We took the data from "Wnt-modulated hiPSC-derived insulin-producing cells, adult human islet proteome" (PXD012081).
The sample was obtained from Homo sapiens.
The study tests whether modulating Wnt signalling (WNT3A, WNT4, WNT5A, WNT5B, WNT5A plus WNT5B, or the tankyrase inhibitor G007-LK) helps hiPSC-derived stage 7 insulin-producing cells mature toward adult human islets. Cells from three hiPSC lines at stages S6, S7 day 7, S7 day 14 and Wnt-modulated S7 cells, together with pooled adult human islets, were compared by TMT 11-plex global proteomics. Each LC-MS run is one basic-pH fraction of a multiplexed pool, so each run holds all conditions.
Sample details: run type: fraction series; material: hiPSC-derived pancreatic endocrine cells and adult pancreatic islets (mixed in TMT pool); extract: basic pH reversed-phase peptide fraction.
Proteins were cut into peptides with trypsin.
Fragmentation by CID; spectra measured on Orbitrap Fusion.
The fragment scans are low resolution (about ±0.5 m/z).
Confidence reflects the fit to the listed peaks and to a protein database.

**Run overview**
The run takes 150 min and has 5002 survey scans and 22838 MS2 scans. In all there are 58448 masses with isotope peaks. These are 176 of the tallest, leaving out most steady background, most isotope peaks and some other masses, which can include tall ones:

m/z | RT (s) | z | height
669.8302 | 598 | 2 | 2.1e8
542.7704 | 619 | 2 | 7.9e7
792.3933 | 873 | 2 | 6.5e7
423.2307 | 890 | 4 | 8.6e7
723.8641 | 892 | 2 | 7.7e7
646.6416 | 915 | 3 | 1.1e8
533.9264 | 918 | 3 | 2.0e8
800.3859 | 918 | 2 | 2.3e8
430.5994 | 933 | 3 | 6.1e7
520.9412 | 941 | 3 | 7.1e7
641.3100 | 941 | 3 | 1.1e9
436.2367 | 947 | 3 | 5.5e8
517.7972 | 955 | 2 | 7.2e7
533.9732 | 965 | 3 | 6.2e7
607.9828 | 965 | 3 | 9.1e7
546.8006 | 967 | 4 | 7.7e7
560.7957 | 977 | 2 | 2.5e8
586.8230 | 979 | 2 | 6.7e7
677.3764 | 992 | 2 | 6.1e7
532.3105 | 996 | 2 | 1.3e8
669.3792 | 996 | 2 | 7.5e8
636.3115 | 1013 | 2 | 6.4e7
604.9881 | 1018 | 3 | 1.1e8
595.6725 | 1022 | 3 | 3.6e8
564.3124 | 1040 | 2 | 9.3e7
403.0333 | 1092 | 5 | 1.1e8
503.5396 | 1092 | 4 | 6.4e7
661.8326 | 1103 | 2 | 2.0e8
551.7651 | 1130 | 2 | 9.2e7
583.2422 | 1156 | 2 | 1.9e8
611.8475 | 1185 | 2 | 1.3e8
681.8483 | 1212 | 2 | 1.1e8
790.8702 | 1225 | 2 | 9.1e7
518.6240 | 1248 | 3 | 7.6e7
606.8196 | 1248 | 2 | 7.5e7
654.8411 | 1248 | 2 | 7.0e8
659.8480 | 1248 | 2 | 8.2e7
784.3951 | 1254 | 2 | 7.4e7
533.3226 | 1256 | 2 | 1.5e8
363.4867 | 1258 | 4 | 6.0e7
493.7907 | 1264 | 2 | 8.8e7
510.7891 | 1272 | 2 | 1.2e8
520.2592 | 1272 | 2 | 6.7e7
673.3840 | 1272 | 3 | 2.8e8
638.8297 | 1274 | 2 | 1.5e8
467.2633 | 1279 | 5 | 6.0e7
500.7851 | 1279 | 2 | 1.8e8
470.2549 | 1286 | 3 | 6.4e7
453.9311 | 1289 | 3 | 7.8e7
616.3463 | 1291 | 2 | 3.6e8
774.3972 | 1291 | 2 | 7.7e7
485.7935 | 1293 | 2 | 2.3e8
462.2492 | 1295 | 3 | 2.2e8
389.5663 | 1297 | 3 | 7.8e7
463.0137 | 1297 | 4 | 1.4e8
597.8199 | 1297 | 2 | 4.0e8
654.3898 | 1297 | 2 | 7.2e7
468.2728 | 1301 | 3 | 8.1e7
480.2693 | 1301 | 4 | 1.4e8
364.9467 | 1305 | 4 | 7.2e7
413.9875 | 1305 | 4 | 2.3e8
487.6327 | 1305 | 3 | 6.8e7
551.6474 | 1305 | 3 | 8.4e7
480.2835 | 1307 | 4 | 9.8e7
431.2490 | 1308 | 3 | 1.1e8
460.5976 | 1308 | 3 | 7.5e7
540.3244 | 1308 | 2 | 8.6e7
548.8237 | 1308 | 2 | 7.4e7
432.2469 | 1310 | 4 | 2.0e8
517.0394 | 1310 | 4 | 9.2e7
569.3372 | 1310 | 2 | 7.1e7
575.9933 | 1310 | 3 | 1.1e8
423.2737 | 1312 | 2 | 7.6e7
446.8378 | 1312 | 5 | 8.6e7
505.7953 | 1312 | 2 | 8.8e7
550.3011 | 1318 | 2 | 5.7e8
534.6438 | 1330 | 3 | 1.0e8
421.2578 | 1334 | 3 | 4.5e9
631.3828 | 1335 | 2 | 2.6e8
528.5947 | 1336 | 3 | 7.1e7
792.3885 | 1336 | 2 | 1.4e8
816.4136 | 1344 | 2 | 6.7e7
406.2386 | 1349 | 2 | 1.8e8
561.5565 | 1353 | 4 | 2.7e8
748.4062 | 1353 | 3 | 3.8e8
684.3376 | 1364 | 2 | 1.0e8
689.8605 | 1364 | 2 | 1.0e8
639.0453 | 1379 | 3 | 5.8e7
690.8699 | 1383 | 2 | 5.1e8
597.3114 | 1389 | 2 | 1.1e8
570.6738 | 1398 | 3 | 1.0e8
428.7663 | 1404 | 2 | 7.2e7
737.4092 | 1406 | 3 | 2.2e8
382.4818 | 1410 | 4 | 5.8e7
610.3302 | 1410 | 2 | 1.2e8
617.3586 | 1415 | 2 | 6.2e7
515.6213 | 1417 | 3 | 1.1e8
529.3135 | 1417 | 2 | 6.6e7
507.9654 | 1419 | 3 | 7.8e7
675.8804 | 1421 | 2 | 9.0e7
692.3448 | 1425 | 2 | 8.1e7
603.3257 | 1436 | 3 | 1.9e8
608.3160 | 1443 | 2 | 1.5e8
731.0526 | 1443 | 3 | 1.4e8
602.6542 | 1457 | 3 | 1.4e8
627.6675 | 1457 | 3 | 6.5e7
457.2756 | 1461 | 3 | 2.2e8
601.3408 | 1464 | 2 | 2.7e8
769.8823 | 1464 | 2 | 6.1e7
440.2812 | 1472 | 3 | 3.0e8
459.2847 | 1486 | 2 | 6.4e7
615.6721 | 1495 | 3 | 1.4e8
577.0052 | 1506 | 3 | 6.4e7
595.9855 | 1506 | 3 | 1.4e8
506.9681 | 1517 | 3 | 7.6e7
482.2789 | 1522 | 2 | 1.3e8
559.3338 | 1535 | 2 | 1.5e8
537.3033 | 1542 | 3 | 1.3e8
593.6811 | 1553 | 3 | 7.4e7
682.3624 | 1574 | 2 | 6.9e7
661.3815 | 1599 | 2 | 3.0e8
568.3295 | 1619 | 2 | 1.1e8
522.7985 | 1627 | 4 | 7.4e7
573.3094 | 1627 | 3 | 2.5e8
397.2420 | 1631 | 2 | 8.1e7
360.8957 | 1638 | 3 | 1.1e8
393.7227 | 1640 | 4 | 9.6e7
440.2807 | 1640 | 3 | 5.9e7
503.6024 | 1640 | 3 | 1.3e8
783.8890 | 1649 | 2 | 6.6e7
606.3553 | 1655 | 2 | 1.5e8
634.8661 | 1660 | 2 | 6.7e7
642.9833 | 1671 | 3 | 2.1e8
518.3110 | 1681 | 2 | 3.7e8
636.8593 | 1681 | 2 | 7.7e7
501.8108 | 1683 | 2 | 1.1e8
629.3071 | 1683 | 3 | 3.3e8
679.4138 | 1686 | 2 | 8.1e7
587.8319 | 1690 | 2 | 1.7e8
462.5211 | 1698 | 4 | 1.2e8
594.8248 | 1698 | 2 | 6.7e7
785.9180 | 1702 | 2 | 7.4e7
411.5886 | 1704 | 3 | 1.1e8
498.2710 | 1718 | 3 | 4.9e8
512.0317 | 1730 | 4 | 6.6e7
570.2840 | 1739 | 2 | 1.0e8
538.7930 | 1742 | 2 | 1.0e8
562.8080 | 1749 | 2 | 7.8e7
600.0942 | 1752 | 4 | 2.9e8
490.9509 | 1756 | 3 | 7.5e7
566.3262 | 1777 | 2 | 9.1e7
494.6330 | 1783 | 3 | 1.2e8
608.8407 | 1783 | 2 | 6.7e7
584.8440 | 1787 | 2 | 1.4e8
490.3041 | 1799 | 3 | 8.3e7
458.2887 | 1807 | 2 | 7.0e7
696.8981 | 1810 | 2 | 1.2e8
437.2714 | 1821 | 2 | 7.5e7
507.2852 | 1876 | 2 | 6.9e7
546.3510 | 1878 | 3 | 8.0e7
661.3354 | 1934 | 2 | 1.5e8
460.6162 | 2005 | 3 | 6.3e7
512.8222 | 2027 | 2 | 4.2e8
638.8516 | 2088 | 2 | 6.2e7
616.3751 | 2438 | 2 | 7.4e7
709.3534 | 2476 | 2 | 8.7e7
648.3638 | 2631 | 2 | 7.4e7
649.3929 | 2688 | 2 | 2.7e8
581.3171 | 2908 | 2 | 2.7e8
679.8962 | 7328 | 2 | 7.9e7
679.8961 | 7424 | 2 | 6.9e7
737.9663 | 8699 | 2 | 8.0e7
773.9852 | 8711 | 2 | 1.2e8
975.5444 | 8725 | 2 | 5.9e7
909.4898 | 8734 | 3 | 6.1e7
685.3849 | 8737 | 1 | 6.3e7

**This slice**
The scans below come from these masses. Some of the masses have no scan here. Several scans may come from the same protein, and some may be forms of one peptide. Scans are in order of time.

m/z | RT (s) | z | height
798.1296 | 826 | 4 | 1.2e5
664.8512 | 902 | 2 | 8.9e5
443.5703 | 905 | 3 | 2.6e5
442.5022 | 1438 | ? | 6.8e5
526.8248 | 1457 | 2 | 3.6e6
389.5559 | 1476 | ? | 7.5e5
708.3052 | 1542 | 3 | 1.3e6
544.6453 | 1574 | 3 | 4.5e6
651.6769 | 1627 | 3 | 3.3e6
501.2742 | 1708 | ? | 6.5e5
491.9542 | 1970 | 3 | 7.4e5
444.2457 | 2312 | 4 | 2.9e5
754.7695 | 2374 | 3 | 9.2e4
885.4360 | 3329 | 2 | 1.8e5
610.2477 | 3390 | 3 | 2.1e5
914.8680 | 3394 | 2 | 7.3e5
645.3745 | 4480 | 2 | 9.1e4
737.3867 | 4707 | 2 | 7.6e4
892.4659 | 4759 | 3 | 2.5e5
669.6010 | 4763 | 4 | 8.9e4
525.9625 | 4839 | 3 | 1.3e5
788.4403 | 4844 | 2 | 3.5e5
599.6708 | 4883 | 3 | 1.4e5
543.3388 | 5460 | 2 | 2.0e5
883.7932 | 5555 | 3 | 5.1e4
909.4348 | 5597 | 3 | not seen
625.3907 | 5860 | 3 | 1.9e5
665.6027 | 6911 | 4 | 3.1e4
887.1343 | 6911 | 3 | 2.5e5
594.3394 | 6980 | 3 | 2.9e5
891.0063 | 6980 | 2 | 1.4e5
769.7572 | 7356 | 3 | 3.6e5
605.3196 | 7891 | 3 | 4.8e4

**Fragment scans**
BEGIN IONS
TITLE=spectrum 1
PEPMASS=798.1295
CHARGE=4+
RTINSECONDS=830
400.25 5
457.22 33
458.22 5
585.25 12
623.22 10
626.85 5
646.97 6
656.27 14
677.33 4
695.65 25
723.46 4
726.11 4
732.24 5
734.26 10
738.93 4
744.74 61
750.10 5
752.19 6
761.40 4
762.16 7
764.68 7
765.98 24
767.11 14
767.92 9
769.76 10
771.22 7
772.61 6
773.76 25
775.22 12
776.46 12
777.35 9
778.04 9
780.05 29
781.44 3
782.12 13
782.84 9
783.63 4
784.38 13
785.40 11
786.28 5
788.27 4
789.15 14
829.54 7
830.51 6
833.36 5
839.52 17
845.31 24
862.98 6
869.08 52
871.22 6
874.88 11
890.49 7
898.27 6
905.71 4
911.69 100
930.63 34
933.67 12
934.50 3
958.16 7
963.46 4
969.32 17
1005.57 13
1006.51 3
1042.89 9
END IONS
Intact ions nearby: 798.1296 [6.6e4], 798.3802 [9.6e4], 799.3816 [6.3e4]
Peak identities: {"y3+ +PQR": 400.25, "y4+ +G": 457.22, "y5+ +Q": 585.25, "y6+ +A": 656.27, "y7+ +Q": 784.38, "b12+++": 623.22, "b13++ +A": 969.32, "b14++ +M(ox)": 1042.89, "b15+++ +M(ox)": 744.74, "b16+++ +S": 773.76, "b19+++ +SQA": 869.08, "b20+++ +Q": 911.69, "b21+++ +G": 930.63, "y4+ iso1": 458.22}
Candidate: (tmt)-HQK(tmt)QDEEPSEEAAM(ox)M(ox)SSQAQGPQR (prob. 0.99)
From: PHD finger protein 12 (PHF12, Q96QT6)

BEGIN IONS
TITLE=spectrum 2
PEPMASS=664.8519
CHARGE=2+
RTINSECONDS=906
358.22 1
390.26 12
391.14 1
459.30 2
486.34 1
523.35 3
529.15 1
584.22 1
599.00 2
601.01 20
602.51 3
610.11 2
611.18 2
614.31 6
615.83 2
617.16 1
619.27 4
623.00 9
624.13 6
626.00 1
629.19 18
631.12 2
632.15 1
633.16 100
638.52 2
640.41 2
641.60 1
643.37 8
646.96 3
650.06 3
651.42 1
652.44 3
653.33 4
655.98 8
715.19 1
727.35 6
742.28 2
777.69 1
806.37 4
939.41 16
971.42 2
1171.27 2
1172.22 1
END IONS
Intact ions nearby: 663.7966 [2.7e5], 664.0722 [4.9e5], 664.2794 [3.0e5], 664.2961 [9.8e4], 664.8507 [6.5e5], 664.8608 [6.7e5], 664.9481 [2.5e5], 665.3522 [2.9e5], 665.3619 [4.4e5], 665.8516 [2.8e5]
Peak identities: {"y2+ +M(ox)K(tmt)": 523.35, "b6+": 806.37, "parent-H2O++": 655.98}
Candidate: (tmt)-TGGM(ox)VDM(ox)K(tmt) (prob. 0.90)
From: Splicing factor C9orf78 (C9orf78, Q9NZ63)

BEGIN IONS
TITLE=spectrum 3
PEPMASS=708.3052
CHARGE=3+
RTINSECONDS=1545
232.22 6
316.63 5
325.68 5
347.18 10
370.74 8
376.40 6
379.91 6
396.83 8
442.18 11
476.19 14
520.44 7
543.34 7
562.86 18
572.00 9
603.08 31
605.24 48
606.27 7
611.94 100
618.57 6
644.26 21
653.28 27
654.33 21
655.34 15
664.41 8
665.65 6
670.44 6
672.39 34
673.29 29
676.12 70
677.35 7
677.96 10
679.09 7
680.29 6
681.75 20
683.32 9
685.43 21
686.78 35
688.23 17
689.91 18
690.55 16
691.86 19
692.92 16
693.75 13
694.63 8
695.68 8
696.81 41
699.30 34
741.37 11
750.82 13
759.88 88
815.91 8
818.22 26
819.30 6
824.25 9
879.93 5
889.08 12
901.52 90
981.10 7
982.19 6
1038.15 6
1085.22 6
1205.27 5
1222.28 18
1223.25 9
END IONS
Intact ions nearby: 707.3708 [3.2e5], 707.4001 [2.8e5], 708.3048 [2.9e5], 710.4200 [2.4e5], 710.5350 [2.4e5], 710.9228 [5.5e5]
Peak identities: {"y2+ +GR": 232.22, "y3+ +N(deam)": 347.18, "y4+ +E": 476.19, "y5+ +E": 605.24, "y7+ +NV": 818.22, "y11+": 1222.28, "y11++": 611.94, "y12++ +C(cam)": 691.86, "b4+": 741.37, "b5+ +C(cam)": 901.52, "b8++ +PSG": 572.00, "b9++ +Y": 653.28, "b11++ +NV": 759.88, "b12++ +E": 824.25, "b13++ +E": 889.08, "b8-H2O++": 562.86, "b9-H2O++": 644.26, "b11-H2O++": 750.82, "b13-H2O++": 879.93, "y5+ iso1": 606.27, "y7+ iso1": 819.30, "y11+ iso1": 1223.25}
Candidate: (tmt)-YTC(cam)SC(cam)PSGYNVEEN(deam)GR (prob. 0.90)
From: Very low-density lipoprotein receptor (VLDLR, P98155)

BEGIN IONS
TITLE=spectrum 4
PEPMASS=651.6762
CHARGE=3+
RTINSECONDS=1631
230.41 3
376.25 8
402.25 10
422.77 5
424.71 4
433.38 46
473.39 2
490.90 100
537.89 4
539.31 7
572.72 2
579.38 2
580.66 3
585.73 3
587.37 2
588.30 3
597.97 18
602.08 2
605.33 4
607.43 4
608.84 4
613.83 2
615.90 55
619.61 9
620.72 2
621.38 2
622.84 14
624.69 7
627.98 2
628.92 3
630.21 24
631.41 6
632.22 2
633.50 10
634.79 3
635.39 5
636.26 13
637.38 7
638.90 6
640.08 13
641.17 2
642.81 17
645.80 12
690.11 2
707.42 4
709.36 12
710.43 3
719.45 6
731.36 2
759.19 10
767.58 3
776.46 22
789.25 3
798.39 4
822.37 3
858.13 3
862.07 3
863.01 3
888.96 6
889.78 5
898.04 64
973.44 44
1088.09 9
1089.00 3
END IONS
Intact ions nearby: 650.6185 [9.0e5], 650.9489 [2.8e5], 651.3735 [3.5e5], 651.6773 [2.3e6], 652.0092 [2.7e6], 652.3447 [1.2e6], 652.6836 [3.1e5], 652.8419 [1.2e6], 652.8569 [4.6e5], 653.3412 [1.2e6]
Peak identities: {"y1+ +K(tmt)": 376.25, "y2+ +Y": 539.31, "y4+ +GL": 709.36, "y5++ +R": 433.38, "y6++ +D": 490.90, "y8++ +VD": 597.97, "y10++ +NE": 719.45, "y11++ +N": 776.46, "b2+ +(tmt)-GD": 402.25, "b4+ +NN": 630.21, "b5+ +E": 759.19, "b7+ +VD": 973.44, "b9++ +DR": 622.84, "y3-NH3+": 635.39, "parent-H2O+++": 645.80, "y4+ iso1": 710.43}
Candidate: (tmt)-GDNNEVDDRGLYK(tmt) (prob. 0.99)
From: Signal peptidase complex catalytic subunit SEC11C (SEC11C, Q9BY50)

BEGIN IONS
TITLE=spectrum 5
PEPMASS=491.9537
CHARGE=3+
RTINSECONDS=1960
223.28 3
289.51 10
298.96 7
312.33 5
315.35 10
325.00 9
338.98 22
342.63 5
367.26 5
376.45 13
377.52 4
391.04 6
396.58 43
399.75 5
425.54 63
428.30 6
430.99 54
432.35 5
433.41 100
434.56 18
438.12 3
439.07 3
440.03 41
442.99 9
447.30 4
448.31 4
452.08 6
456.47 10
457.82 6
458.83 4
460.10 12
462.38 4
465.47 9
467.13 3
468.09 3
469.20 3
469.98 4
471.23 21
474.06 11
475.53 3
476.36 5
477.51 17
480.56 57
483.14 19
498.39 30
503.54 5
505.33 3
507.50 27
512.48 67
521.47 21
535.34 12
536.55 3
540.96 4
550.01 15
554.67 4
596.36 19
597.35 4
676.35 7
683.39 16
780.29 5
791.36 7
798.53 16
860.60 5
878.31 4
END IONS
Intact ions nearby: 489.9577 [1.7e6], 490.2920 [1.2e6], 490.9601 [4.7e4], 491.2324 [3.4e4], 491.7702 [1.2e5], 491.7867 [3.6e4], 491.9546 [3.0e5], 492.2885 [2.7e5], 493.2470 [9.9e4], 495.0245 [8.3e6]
Peak identities: {"y1+ +K(tmt)": 376.45, "y2+ +G": 433.41, "y3+ +Y": 596.36, "y4+ +S": 683.39, "y5+ +D": 798.53, "b1+ +(tmt)-H": 367.26, "b2+ +I": 480.56, "b3++ +P": 289.51, "b4++ +V": 338.98, "b5++ +D": 396.58, "b6++ +S": 440.03, "b7++ +Y": 521.47, "b8++ +G": 550.01, "b2-H2O+": 462.38, "b6-H2O++": 430.99, "b7-H2O++": 512.48, "y1+ iso1": 377.52, "y2+ iso1": 434.56, "y3+ iso1": 597.35}
Candidate: (tmt)-HIPVDSYGK(tmt) (prob. 0.99)
From: GDP-fucose protein O-fucosyltransferase 4 (FUT11, Q495W5)

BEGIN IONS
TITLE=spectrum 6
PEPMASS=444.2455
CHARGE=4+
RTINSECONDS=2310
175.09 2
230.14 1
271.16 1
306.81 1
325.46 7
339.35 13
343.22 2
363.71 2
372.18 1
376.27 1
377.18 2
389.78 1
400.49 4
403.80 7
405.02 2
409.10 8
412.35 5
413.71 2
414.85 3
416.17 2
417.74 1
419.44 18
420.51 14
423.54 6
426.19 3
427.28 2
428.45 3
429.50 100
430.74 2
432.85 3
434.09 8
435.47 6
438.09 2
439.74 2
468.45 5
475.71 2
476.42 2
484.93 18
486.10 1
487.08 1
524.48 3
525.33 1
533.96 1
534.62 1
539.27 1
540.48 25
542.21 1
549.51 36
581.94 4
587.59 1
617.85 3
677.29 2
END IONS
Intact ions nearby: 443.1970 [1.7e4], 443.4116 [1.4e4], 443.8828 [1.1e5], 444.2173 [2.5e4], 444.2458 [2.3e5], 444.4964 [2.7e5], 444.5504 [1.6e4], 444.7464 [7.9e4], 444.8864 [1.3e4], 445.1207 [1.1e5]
Peak identities: {"y6++": 363.71, "y8++ +EL": 484.93, "y9++ +E": 549.51, "b3+ +(tmt)-FYH": 677.29, "b3++": 339.35, "b7++": 581.94, "b2+ or y9-H2O++": 540.48}
Candidate: (tmt)-FYHEELNAPIRR (prob. 0.99)
From: Splicing factor C9orf78 (C9orf78, Q9NZ63)

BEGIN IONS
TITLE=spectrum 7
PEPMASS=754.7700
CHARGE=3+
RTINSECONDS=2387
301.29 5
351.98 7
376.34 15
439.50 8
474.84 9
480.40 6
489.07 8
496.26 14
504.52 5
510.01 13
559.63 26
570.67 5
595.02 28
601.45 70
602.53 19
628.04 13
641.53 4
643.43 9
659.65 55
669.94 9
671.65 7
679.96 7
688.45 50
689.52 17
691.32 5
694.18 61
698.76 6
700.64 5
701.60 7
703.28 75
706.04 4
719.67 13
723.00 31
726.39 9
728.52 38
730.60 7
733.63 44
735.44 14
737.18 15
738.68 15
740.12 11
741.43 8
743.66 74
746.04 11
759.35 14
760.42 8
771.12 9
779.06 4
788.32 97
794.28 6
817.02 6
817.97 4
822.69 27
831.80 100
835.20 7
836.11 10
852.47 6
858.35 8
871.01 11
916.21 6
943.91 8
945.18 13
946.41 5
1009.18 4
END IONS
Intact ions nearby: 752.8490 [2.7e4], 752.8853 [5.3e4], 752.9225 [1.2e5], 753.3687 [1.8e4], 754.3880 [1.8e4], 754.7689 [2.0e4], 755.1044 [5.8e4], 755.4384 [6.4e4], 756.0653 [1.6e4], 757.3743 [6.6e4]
Peak identities: {"y1+ +K(tmt)": 376.34, "y3+ +PQ": 601.45, "y3++": 301.29, "y4+ +S": 688.45, "b6++": 510.01, "b8++ +VA": 595.02, "b9++ +E": 659.65, "b10++ +S": 703.28, "b12++ +VA": 788.32, "b13++ +S": 831.80, "b12-H2O++": 779.06, "b13-H2O++": 822.69, "b14-H2O++": 871.01, "y5-H2O+ or b3-H2O+": 741.43, "b11-H2O++ or y13-H2O++": 743.66, "y5+ or b3+": 759.35, "y3+ iso1": 602.53, "y4+ iso1": 689.52}
Candidate: (tmt)-K(tmt)N(deam)GSTAVAESVASPQK(tmt) (prob. 0.90)
From: TP53-binding protein 1 (TP53BP1, Q12888)

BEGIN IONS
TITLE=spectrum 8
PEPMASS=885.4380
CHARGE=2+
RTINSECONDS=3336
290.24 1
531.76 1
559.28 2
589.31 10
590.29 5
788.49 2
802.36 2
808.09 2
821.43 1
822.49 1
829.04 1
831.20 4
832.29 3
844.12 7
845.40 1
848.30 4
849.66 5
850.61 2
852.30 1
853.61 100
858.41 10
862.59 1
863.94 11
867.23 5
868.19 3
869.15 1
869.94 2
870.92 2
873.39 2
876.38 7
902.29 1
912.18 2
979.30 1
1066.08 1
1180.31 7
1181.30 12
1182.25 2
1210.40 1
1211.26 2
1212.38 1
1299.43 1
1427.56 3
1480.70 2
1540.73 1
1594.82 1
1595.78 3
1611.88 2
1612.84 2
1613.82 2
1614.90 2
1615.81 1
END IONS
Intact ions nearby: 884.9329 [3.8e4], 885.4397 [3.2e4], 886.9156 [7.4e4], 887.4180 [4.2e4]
Peak identities: {"b8+": 858.41, "b15+": 1595.78, "parent-H2O++": 876.38}
Candidate: (tmt)-AGLGSAGDM(ox)TLSMTGR (prob. 0.35); alternatively (tmt)-AGLGSAGDMTLSM(ox)TGR (prob. 0.25)
Positional isomers that this scan does not fully resolve.
From: Coiled-coil domain-containing protein 9 (CCDC9, Q9Y3X0), if the peptide is right

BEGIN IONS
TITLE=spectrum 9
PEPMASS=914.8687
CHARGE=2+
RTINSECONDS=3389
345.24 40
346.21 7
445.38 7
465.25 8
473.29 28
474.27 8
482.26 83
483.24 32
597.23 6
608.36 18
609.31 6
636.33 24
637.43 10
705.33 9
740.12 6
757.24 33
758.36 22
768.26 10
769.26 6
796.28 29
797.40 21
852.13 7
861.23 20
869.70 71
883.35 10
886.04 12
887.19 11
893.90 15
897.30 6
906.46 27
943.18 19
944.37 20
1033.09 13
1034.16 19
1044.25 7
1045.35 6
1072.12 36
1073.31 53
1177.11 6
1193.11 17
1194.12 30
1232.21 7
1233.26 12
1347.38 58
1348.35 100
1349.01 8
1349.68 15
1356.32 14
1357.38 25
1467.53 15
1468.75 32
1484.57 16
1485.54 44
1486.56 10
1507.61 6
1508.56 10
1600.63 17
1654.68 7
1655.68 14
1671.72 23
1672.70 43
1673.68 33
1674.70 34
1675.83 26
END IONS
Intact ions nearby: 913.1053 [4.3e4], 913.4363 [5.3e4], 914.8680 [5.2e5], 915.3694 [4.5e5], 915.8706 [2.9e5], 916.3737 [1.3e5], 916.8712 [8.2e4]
Peak identities: {"y3+ +C(cam)FR": 482.26, "y4+ +D": 597.23, "y5+ +C(cam)": 757.24, "y9+": 1356.32, "y10+ +Q": 1484.57, "b1+ +(tmt)-D": 345.24, "b2+ +Q": 473.29, "b3+ +Y": 636.33, "b4+ +C(cam)": 796.28, "b5+ +F": 943.18, "b8+ +EC(cam)D": 1347.38, "b9+ +C(cam)": 1507.61, "b10+ +F": 1654.68, "y3-NH3+": 465.25, "y5-NH3+": 740.12, "y10-NH3+": 1467.53, "a2+": 445.38, "a3+": 608.36, "a4+": 768.26, "b2+ iso1": 474.27, "y3+ iso1": 483.24, "b3+ iso1": 637.43}
Candidate: (tmt)-DQYC(cam)FEC(cam)DC(cam)FR (prob. 0.99)
From: Histone-lysine N-methyltransferase SMYD3 (SMYD3, Q9H7B4)

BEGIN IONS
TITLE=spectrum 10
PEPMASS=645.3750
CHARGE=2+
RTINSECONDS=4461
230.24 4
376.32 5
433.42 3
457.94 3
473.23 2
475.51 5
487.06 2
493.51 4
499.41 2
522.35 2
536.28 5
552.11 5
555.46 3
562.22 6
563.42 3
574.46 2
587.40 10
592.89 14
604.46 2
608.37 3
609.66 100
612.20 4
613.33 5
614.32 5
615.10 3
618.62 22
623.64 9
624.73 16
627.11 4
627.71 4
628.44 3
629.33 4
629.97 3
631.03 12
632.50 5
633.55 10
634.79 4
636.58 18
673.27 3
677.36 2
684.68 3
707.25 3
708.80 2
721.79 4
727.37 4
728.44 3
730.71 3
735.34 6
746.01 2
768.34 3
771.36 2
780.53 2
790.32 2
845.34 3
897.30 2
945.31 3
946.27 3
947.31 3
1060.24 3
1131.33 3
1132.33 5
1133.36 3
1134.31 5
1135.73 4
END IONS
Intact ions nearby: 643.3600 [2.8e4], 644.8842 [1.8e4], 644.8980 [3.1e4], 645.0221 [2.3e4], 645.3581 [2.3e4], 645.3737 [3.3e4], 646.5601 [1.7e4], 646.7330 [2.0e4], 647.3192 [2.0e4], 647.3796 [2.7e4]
Peak identities: {"y5+": 555.46, "y7+ +NV": 768.34, "b2+ +(tmt)-YE": 522.35, "b4+ +NV": 735.34, "a3+": 608.37, "parent-H2O++": 636.58}
Candidate: (tmt)-YENVPLIGR (prob. 0.90)
From: Protein tweety homolog 2 (TTYH2, Q9BSA4)

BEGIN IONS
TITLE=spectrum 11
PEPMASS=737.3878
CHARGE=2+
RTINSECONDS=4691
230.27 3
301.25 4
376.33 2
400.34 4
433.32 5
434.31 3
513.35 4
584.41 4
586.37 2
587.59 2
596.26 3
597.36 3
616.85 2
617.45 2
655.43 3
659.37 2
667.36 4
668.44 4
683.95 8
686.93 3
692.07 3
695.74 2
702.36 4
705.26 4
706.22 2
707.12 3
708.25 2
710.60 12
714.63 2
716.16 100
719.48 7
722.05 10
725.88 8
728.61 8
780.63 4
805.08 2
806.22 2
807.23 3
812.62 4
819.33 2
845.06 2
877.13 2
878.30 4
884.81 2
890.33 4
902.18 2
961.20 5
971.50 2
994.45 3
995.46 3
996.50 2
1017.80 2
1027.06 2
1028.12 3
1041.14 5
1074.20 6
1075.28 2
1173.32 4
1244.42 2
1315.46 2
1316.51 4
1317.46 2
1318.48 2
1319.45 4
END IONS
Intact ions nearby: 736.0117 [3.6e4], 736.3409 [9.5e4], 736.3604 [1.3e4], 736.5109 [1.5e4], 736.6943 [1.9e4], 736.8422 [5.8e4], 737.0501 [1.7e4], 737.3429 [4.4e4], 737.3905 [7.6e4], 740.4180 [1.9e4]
Peak identities: {"y6+": 819.33, "y7+ +A": 890.33, "b1+ +(tmt)-A": 301.25, "b2+ +V": 400.34, "b3+ +L": 513.35, "b4+ +A": 584.41, "b5+ +A": 655.43, "b8-H2O+": 971.50, "parent-H2O++": 728.61}
Candidate: (tmt)-AVLAAC(cam)SSYFR (prob. 0.90)
From: Zinc finger and BTB domain-containing protein 1 (ZBTB1, Q9Y2K1)

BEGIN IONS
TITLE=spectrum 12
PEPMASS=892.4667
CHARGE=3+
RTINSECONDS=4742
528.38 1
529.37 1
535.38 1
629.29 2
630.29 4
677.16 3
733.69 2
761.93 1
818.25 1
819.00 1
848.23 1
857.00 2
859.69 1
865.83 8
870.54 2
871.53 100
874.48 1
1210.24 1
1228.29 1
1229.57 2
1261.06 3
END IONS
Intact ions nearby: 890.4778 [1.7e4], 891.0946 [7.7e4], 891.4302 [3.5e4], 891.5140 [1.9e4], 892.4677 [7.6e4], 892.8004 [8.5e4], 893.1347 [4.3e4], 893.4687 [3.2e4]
Peak identities: {"b10++": 677.16, "b11++ +I": 733.69}
Candidate: (tmt)-ALIERPSQNNIGIQTM(ox)EC(cam)SLR (prob. 0.90)
From: TP53-binding protein 1 (TP53BP1, Q12888)

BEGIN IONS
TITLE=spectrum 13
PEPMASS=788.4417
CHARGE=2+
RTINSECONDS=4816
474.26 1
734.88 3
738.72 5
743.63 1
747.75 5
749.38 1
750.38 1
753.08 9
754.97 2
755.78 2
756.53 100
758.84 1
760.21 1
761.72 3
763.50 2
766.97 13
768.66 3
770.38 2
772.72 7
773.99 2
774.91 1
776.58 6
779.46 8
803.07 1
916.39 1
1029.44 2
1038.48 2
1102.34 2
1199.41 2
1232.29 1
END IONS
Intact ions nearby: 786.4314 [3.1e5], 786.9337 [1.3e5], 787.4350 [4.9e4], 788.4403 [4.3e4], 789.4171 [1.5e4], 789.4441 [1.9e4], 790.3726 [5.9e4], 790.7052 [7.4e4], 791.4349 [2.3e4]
Peak identities: {"y9+": 1029.44, "parent-H2O++": 779.46}
Candidate: (tmt)-M(ox)AVILSLEQGNR (prob. 0.90)
From: TP53-binding protein 1 (TP53BP1, Q12888)

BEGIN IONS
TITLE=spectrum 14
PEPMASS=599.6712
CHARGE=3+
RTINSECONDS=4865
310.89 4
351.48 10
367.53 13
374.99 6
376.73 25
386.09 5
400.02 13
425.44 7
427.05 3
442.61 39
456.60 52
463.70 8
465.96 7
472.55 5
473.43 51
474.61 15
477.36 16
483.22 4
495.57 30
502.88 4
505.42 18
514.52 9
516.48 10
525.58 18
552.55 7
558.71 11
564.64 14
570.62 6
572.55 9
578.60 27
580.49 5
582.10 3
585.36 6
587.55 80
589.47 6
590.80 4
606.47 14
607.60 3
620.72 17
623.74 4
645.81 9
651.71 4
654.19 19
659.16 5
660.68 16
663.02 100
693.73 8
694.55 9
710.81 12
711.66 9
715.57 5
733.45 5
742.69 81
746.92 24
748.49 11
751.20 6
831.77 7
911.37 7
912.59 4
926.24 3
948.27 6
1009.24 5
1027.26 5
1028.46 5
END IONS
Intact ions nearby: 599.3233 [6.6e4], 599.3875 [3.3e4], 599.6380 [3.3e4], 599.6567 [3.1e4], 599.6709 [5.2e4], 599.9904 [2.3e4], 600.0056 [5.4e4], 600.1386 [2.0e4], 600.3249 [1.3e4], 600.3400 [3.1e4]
Peak identities: {"y2+ +PK(tmt)": 473.43, "y5++ +TQM(ox)": 425.44, "b9++": 663.02, "y2-NH3+": 456.60, "b9-H2O++": 654.19, "b7-H2O++ or y7-H2O++": 516.48, "y7++ or b7++": 525.58, "y3+ or b3+": 620.72, "y4+ or b4+": 748.49, "y2+ iso1": 474.61}
Candidate: (tmt)-NYIQSLTQM(ox)PK(tmt) (prob. 0.99)
From: Mitogen-activated protein kinase 14 (MAPK14, Q16539)

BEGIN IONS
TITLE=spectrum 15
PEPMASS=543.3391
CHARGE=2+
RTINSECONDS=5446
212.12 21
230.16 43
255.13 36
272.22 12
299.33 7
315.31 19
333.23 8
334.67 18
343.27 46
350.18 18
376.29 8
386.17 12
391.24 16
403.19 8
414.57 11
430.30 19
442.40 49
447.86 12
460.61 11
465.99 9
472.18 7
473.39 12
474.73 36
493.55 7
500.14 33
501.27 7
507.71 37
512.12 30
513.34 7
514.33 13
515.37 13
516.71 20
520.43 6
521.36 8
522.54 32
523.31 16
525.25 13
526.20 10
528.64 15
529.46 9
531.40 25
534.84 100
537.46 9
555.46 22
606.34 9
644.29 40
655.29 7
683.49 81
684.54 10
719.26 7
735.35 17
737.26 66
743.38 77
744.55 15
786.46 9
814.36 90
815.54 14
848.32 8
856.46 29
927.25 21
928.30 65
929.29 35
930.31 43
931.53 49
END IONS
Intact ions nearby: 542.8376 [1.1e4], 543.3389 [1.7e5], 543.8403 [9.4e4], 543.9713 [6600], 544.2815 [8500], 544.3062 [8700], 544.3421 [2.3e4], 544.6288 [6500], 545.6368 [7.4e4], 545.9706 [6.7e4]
Peak identities: {"y2+ +PR": 272.22, "y3+ +M": 403.19, "y4+ +Q": 531.40, "y5+ +L": 644.29, "y6+ +V": 743.38, "b1+ +(tmt)-L": 343.27, "b2+ +V": 442.40, "b3+ +L": 555.46, "b4+ +Q": 683.49, "b5+ +M": 814.36, "y3-NH3+": 386.17, "y4-NH3+": 514.33, "b3-H2O+": 537.46, "a1+": 315.31, "b4+ iso1": 684.54, "y6+ iso1": 744.55, "b5+ iso1": 815.54}
Candidate: (tmt)-LVLQMPR (prob. 0.99)
From: Elongator complex protein 1 (ELP1, O95163)

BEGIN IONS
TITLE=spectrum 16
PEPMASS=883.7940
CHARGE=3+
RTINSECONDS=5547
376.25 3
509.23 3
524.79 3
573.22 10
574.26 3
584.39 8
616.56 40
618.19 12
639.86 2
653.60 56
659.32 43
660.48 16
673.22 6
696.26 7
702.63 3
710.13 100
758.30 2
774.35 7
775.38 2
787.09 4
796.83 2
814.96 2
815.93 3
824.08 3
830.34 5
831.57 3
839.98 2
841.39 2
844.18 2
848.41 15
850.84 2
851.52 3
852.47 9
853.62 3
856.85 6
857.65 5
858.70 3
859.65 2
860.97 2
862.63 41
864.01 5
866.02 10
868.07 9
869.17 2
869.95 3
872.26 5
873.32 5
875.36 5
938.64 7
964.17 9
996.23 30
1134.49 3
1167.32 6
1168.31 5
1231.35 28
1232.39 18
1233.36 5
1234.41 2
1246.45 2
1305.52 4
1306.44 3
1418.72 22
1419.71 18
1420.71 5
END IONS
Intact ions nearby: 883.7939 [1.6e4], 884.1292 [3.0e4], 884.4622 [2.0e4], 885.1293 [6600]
Peak identities: {"y1+ +K(tmt)": 376.25, "y4+ +PGE": 659.32, "y5+ +D": 774.35, "y6+ +V": 873.32, "y9+ +GGM(ox)": 1134.49, "y10++ +P": 616.56, "y14++": 866.02, "b5++": 524.79, "b6++ +W": 618.19, "b7+ +A": 1305.52, "b7++": 653.60, "b8+ +I": 1418.72, "b8++": 710.13, "b9++ +P": 758.30, "b10++ +G": 787.09, "b13++ +GM(ox)V": 938.64, "b14++ +D": 996.23, "y4+ iso1": 660.48, "y5+ iso1": 775.38, "b7+ iso1": 1306.44, "b8+ iso1": 1419.71}
Candidate: (tmt)-K(tmt)DC(cam)GEWAIPGGM(ox)VDPGEK(tmt) (prob. 0.99)
From: ADP-ribose pyrophosphatase, mitochondrial (NUDT9, Q9BW91)

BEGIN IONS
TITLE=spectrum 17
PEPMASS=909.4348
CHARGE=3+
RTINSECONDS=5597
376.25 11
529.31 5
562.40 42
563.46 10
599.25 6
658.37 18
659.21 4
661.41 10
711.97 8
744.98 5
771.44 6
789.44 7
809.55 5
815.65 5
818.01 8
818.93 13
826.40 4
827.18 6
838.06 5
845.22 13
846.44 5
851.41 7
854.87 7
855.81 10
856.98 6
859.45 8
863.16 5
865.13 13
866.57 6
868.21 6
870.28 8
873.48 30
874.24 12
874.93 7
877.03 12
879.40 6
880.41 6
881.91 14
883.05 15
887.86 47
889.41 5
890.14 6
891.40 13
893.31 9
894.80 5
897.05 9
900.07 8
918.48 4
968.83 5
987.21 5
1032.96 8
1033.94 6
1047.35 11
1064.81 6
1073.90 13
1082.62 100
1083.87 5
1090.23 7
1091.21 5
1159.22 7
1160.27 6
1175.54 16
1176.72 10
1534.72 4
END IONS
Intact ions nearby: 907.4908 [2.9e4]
Peak identities: {"y1+ +K(tmt)": 376.25, "y2+ +W": 562.40, "y3+ +V": 661.41, "y4+ +Q": 789.44, "y5+ +E": 918.48, "y14++": 1047.35, "b10++": 711.97, "b12++ +LT": 818.93, "b17++": 1082.62, "y4-H2O+": 771.44, "b17-H2O++": 1073.90, "y2+ iso1": 563.46}
Candidate: C(cam)QTQDK(tmt)DADMLTGDEQVWK(tmt) (prob. 0.90)
From: Histone-lysine N-methyltransferase SMYD3 (SMYD3, Q9H7B4)

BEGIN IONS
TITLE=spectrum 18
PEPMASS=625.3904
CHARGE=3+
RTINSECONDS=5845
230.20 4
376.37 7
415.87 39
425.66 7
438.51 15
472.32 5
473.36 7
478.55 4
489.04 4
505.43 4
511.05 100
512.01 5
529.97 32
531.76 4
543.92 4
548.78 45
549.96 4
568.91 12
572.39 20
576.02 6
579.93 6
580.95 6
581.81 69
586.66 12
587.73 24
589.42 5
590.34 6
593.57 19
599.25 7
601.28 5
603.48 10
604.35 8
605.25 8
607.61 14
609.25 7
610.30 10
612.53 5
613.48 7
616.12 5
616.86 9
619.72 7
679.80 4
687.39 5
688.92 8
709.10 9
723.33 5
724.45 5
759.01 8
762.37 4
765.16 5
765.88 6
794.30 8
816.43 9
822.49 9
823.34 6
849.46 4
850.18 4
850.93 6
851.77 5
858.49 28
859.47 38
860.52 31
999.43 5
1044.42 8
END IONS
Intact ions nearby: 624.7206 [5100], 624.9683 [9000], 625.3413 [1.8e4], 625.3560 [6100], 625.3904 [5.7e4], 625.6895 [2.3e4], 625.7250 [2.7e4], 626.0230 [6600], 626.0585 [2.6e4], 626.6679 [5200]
Peak identities: {"y5+": 816.43, "y7+ +ID": 1044.42, "y9++ +K(tmt)D": 759.01, "b3++ +(tmt)-QK(tmt)D": 415.87, "b5++ +ID": 529.97, "b7+++ +K(tmt)D": 511.05, "b8++ +L": 822.49, "b8+++": 548.78, "b9+++ +V": 581.81}
Candidate: (tmt)-QK(tmt)DIDK(tmt)DLVI (prob. 0.90)
From: SPARC (SPARC, P09486)

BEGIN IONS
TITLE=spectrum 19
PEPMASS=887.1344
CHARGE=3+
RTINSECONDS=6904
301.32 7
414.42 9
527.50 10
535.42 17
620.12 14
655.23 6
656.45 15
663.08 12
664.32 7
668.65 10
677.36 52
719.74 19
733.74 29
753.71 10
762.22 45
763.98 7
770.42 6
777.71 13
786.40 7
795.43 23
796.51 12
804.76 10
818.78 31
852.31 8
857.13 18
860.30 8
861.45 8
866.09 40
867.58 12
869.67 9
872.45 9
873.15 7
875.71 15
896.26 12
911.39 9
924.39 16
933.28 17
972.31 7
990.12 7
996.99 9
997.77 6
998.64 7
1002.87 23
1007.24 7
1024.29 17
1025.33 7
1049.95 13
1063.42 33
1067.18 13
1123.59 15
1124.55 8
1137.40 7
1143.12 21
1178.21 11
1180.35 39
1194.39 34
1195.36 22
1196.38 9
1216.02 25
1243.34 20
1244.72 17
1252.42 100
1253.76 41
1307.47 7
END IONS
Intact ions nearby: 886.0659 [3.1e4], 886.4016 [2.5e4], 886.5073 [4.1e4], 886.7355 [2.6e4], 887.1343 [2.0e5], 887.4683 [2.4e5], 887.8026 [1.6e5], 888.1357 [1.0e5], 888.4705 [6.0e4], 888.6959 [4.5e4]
Peak identities: {"y4+": 535.42, "y6+ +ME": 795.43, "y7+ +T": 896.26, "y8+ +Q": 1024.29, "y9+ +I": 1137.40, "y10+ +G": 1194.39, "y11+ +I": 1307.47, "y17++": 1002.87, "y18++ +E": 1067.18, "y19++ +I": 1123.59, "y20++ +L": 1180.35, "b1+ +(tmt)-A": 301.32, "b2+ +L": 414.42, "b3+ +I": 527.50, "b4+ +E": 656.45, "b9++": 620.12, "b10++ +N": 677.36, "b11++ +I": 733.74, "b12++ +G": 762.22, "b13++ +I": 818.78, "b15++ +QT": 933.28, "b16++ +M": 998.64, "b17++ +E": 1063.42, "b18++ +C(cam)": 1143.12, "b20++ +SL": 1243.34, "y16++ or b15-H2O++": 924.39, "y6+ iso1": 796.51, "y8+ iso1": 1025.33, "y10+ iso1": 1195.36}
Candidate: (tmt)-ALIERPSQNNIGIQTMEC(cam)SLR (prob. 0.99)
From: TP53-binding protein 1 (TP53BP1, Q12888)

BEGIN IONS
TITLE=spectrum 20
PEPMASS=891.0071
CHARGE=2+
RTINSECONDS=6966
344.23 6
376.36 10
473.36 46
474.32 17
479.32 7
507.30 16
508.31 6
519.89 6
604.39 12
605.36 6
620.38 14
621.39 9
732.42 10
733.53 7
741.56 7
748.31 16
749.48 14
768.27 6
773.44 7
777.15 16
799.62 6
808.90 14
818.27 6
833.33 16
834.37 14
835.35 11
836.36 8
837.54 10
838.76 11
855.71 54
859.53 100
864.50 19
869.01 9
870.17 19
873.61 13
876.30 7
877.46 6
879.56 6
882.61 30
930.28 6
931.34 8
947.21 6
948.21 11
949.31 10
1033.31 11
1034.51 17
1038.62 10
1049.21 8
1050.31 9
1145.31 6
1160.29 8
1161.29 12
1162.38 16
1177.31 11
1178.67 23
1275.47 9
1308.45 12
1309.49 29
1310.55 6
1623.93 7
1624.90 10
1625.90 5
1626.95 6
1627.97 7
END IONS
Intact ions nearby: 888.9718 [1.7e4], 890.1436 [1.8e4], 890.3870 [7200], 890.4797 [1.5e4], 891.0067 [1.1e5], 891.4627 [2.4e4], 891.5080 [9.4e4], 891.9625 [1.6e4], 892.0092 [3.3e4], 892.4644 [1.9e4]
Peak identities: {"y1+ +K(tmt)": 376.36, "y2+ +P": 473.36, "y3+ +M": 604.39, "y4+ +Q": 732.42, "y5+ +T": 833.33, "y7+ +SL": 1033.31, "b1+ +(tmt)-N": 344.23, "b2+ +Y": 507.30, "b3+ +I": 620.38, "b4+ +Q": 748.31, "b6+ +SL": 948.21, "b8+ +TQ": 1177.31, "b9+ +M": 1308.45, "b5-NH3+": 818.27, "b6-H2O+": 930.28, "b6-NH3+": 931.34, "a2+": 479.32, "y2+ iso1": 474.32, "b2+ iso1": 508.31, "y3+ iso1": 605.36}
Candidate: (tmt)-NYIQSLTQMPK(tmt) (prob. 0.99)
From: Mitogen-activated protein kinase 14 (MAPK14, Q16539)

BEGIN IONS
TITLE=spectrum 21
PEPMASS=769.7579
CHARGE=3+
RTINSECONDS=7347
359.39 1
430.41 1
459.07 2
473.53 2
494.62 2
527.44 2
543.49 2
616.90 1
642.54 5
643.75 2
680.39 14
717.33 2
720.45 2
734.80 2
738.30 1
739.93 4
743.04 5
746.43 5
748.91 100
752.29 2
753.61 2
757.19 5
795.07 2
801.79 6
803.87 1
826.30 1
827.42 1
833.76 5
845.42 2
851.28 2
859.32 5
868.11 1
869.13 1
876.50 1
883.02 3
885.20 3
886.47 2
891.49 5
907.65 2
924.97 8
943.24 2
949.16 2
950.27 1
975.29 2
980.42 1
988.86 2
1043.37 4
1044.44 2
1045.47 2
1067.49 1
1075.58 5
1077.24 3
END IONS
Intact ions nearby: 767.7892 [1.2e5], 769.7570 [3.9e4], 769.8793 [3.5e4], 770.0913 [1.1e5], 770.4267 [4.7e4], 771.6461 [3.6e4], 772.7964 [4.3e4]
Peak identities: {"y5+": 527.44, "y12++": 833.76, "y15++ +ALV": 975.29, "b3+ +(tmt)-EAL": 543.49, "b4+ +V": 642.54, "b8++": 680.39}
Candidate: (tmt)-EALVPFK(tmt)DFM(ox)QPPASR (prob. 0.99)
From: Protein MON2 homolog (MON2, Q7Z3U7)

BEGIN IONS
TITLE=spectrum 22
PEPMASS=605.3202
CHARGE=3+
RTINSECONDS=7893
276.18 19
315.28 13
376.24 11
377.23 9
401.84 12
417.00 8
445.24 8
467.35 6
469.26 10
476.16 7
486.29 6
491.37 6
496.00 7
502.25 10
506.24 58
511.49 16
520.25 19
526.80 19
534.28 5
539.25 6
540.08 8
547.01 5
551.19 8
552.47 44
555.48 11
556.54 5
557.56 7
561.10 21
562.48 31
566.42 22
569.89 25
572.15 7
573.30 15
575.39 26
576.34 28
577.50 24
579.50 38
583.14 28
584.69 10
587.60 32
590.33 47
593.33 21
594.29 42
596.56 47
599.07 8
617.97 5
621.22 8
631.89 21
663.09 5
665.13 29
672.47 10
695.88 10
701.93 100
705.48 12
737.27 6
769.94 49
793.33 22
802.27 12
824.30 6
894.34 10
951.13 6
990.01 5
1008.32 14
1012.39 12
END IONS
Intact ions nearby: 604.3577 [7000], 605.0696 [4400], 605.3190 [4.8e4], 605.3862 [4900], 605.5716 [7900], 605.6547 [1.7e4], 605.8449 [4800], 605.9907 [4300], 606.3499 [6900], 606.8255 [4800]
Peak identities: {"y2+ +TR": 276.18, "y4+ +FE": 552.47, "y5+ +I": 665.13, "y6+ +H": 802.27, "y6++": 401.84, "y7++ +S": 445.24, "y9++ +ST": 539.25, "b2+ +(tmt)-VF": 476.16, "b3+ +N": 590.33, "b4+ +F": 737.27, "b5+ +S": 824.30, "b7+ +TS": 1012.39, "b8++ +H": 575.39, "b9++ +I": 631.89, "b10++ +F": 705.48, "b11++ +E": 769.94, "y4-H2O+": 534.28, "b3-NH3+": 573.30, "b8-H2O++": 566.42, "a3+": 562.48}
Candidate: (tmt)-VFNFSTSHIFETR (prob. 0.99)
From: Proteasome activator complex subunit 4 (PSME4, Q14997)

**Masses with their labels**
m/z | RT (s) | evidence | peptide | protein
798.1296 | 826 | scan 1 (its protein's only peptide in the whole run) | (tmt)-HQK(tmt)QDEEPSEEAAM(ox)M(ox)SSQAQGPQR | PHF12 (rests on one peptide)
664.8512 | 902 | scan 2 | (tmt)-TGGM(ox)VDM(ox)K(tmt) | C9orf78
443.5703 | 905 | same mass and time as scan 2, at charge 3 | (tmt)-TGGM(ox)VDM(ox)K(tmt) | C9orf78
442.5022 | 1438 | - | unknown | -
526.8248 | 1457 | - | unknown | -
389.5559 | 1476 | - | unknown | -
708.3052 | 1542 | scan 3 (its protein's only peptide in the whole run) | (tmt)-YTC(cam)SC(cam)PSGYNVEEN(deam)GR | VLDLR (rests on one peptide)
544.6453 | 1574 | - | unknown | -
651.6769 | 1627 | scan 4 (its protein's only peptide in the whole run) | (tmt)-GDNNEVDDRGLYK(tmt) | SEC11C (rests on one peptide)
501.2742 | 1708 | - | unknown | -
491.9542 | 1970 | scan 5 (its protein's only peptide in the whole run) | (tmt)-HIPVDSYGK(tmt) | FUT11 (rests on one peptide)
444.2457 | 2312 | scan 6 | (tmt)-FYHEELNAPIRR | C9orf78
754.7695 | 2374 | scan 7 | (tmt)-K(tmt)N(deam)GSTAVAESVASPQK(tmt) | TP53BP1
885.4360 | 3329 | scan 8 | (tmt)-AGLGSAGDM(ox)TLSMTGR (only a guess) | CCDC9, if the peptide is right
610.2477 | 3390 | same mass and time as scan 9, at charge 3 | (tmt)-DQYC(cam)FEC(cam)DC(cam)FR | SMYD3
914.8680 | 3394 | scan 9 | (tmt)-DQYC(cam)FEC(cam)DC(cam)FR | SMYD3
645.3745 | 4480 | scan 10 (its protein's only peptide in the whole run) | (tmt)-YENVPLIGR | TTYH2 (rests on one peptide)
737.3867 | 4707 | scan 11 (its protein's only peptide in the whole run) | (tmt)-AVLAAC(cam)SSYFR | ZBTB1 (rests on one peptide)
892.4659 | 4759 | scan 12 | (tmt)-ALIERPSQNNIGIQTM(ox)EC(cam)SLR | TP53BP1
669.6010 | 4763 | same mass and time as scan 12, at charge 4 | (tmt)-ALIERPSQNNIGIQTM(ox)EC(cam)SLR | TP53BP1
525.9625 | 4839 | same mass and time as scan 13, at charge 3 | (tmt)-M(ox)AVILSLEQGNR | TP53BP1
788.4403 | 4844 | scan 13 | (tmt)-M(ox)AVILSLEQGNR | TP53BP1
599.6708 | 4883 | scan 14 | (tmt)-NYIQSLTQM(ox)PK(tmt) | MAPK14
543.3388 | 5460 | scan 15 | (tmt)-LVLQMPR | ELP1
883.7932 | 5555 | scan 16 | (tmt)-K(tmt)DC(cam)GEWAIPGGM(ox)VDPGEK(tmt) | NUDT9
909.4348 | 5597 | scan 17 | C(cam)QTQDK(tmt)DADMLTGDEQVWK(tmt) | SMYD3
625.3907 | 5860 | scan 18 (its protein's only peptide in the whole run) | (tmt)-QK(tmt)DIDK(tmt)DLVI | SPARC (rests on one peptide)
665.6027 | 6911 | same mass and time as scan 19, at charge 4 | (tmt)-ALIERPSQNNIGIQTMEC(cam)SLR | TP53BP1
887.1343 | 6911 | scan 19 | (tmt)-ALIERPSQNNIGIQTMEC(cam)SLR | TP53BP1
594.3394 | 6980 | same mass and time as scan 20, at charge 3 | (tmt)-NYIQSLTQMPK(tmt) | MAPK14
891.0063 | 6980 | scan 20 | (tmt)-NYIQSLTQMPK(tmt) | MAPK14
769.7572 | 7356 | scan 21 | (tmt)-EALVPFK(tmt)DFM(ox)QPPASR | MON2
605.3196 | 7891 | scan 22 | (tmt)-VFNFSTSHIFETR | PSME4

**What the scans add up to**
- Scans 2 and 6: 2 peptides of Splicing factor C9orf78 (C9orf78, Q9NZ63). These scans cover residues 73-80 and 227-238 of its 289 residues.
- Scans 7, 12, 13 and 19: 3 peptides of TP53-binding protein 1 (TP53BP1, Q12888). These scans cover residues 1016-1031, 1142-1162 and 1584-1595 of its 1972 residues.
- Scans 9 and 17: 2 peptides of Histone-lysine N-methyltransferase SMYD3 (SMYD3, Q9H7B4). These scans cover residues 255-284 of its 428 residues.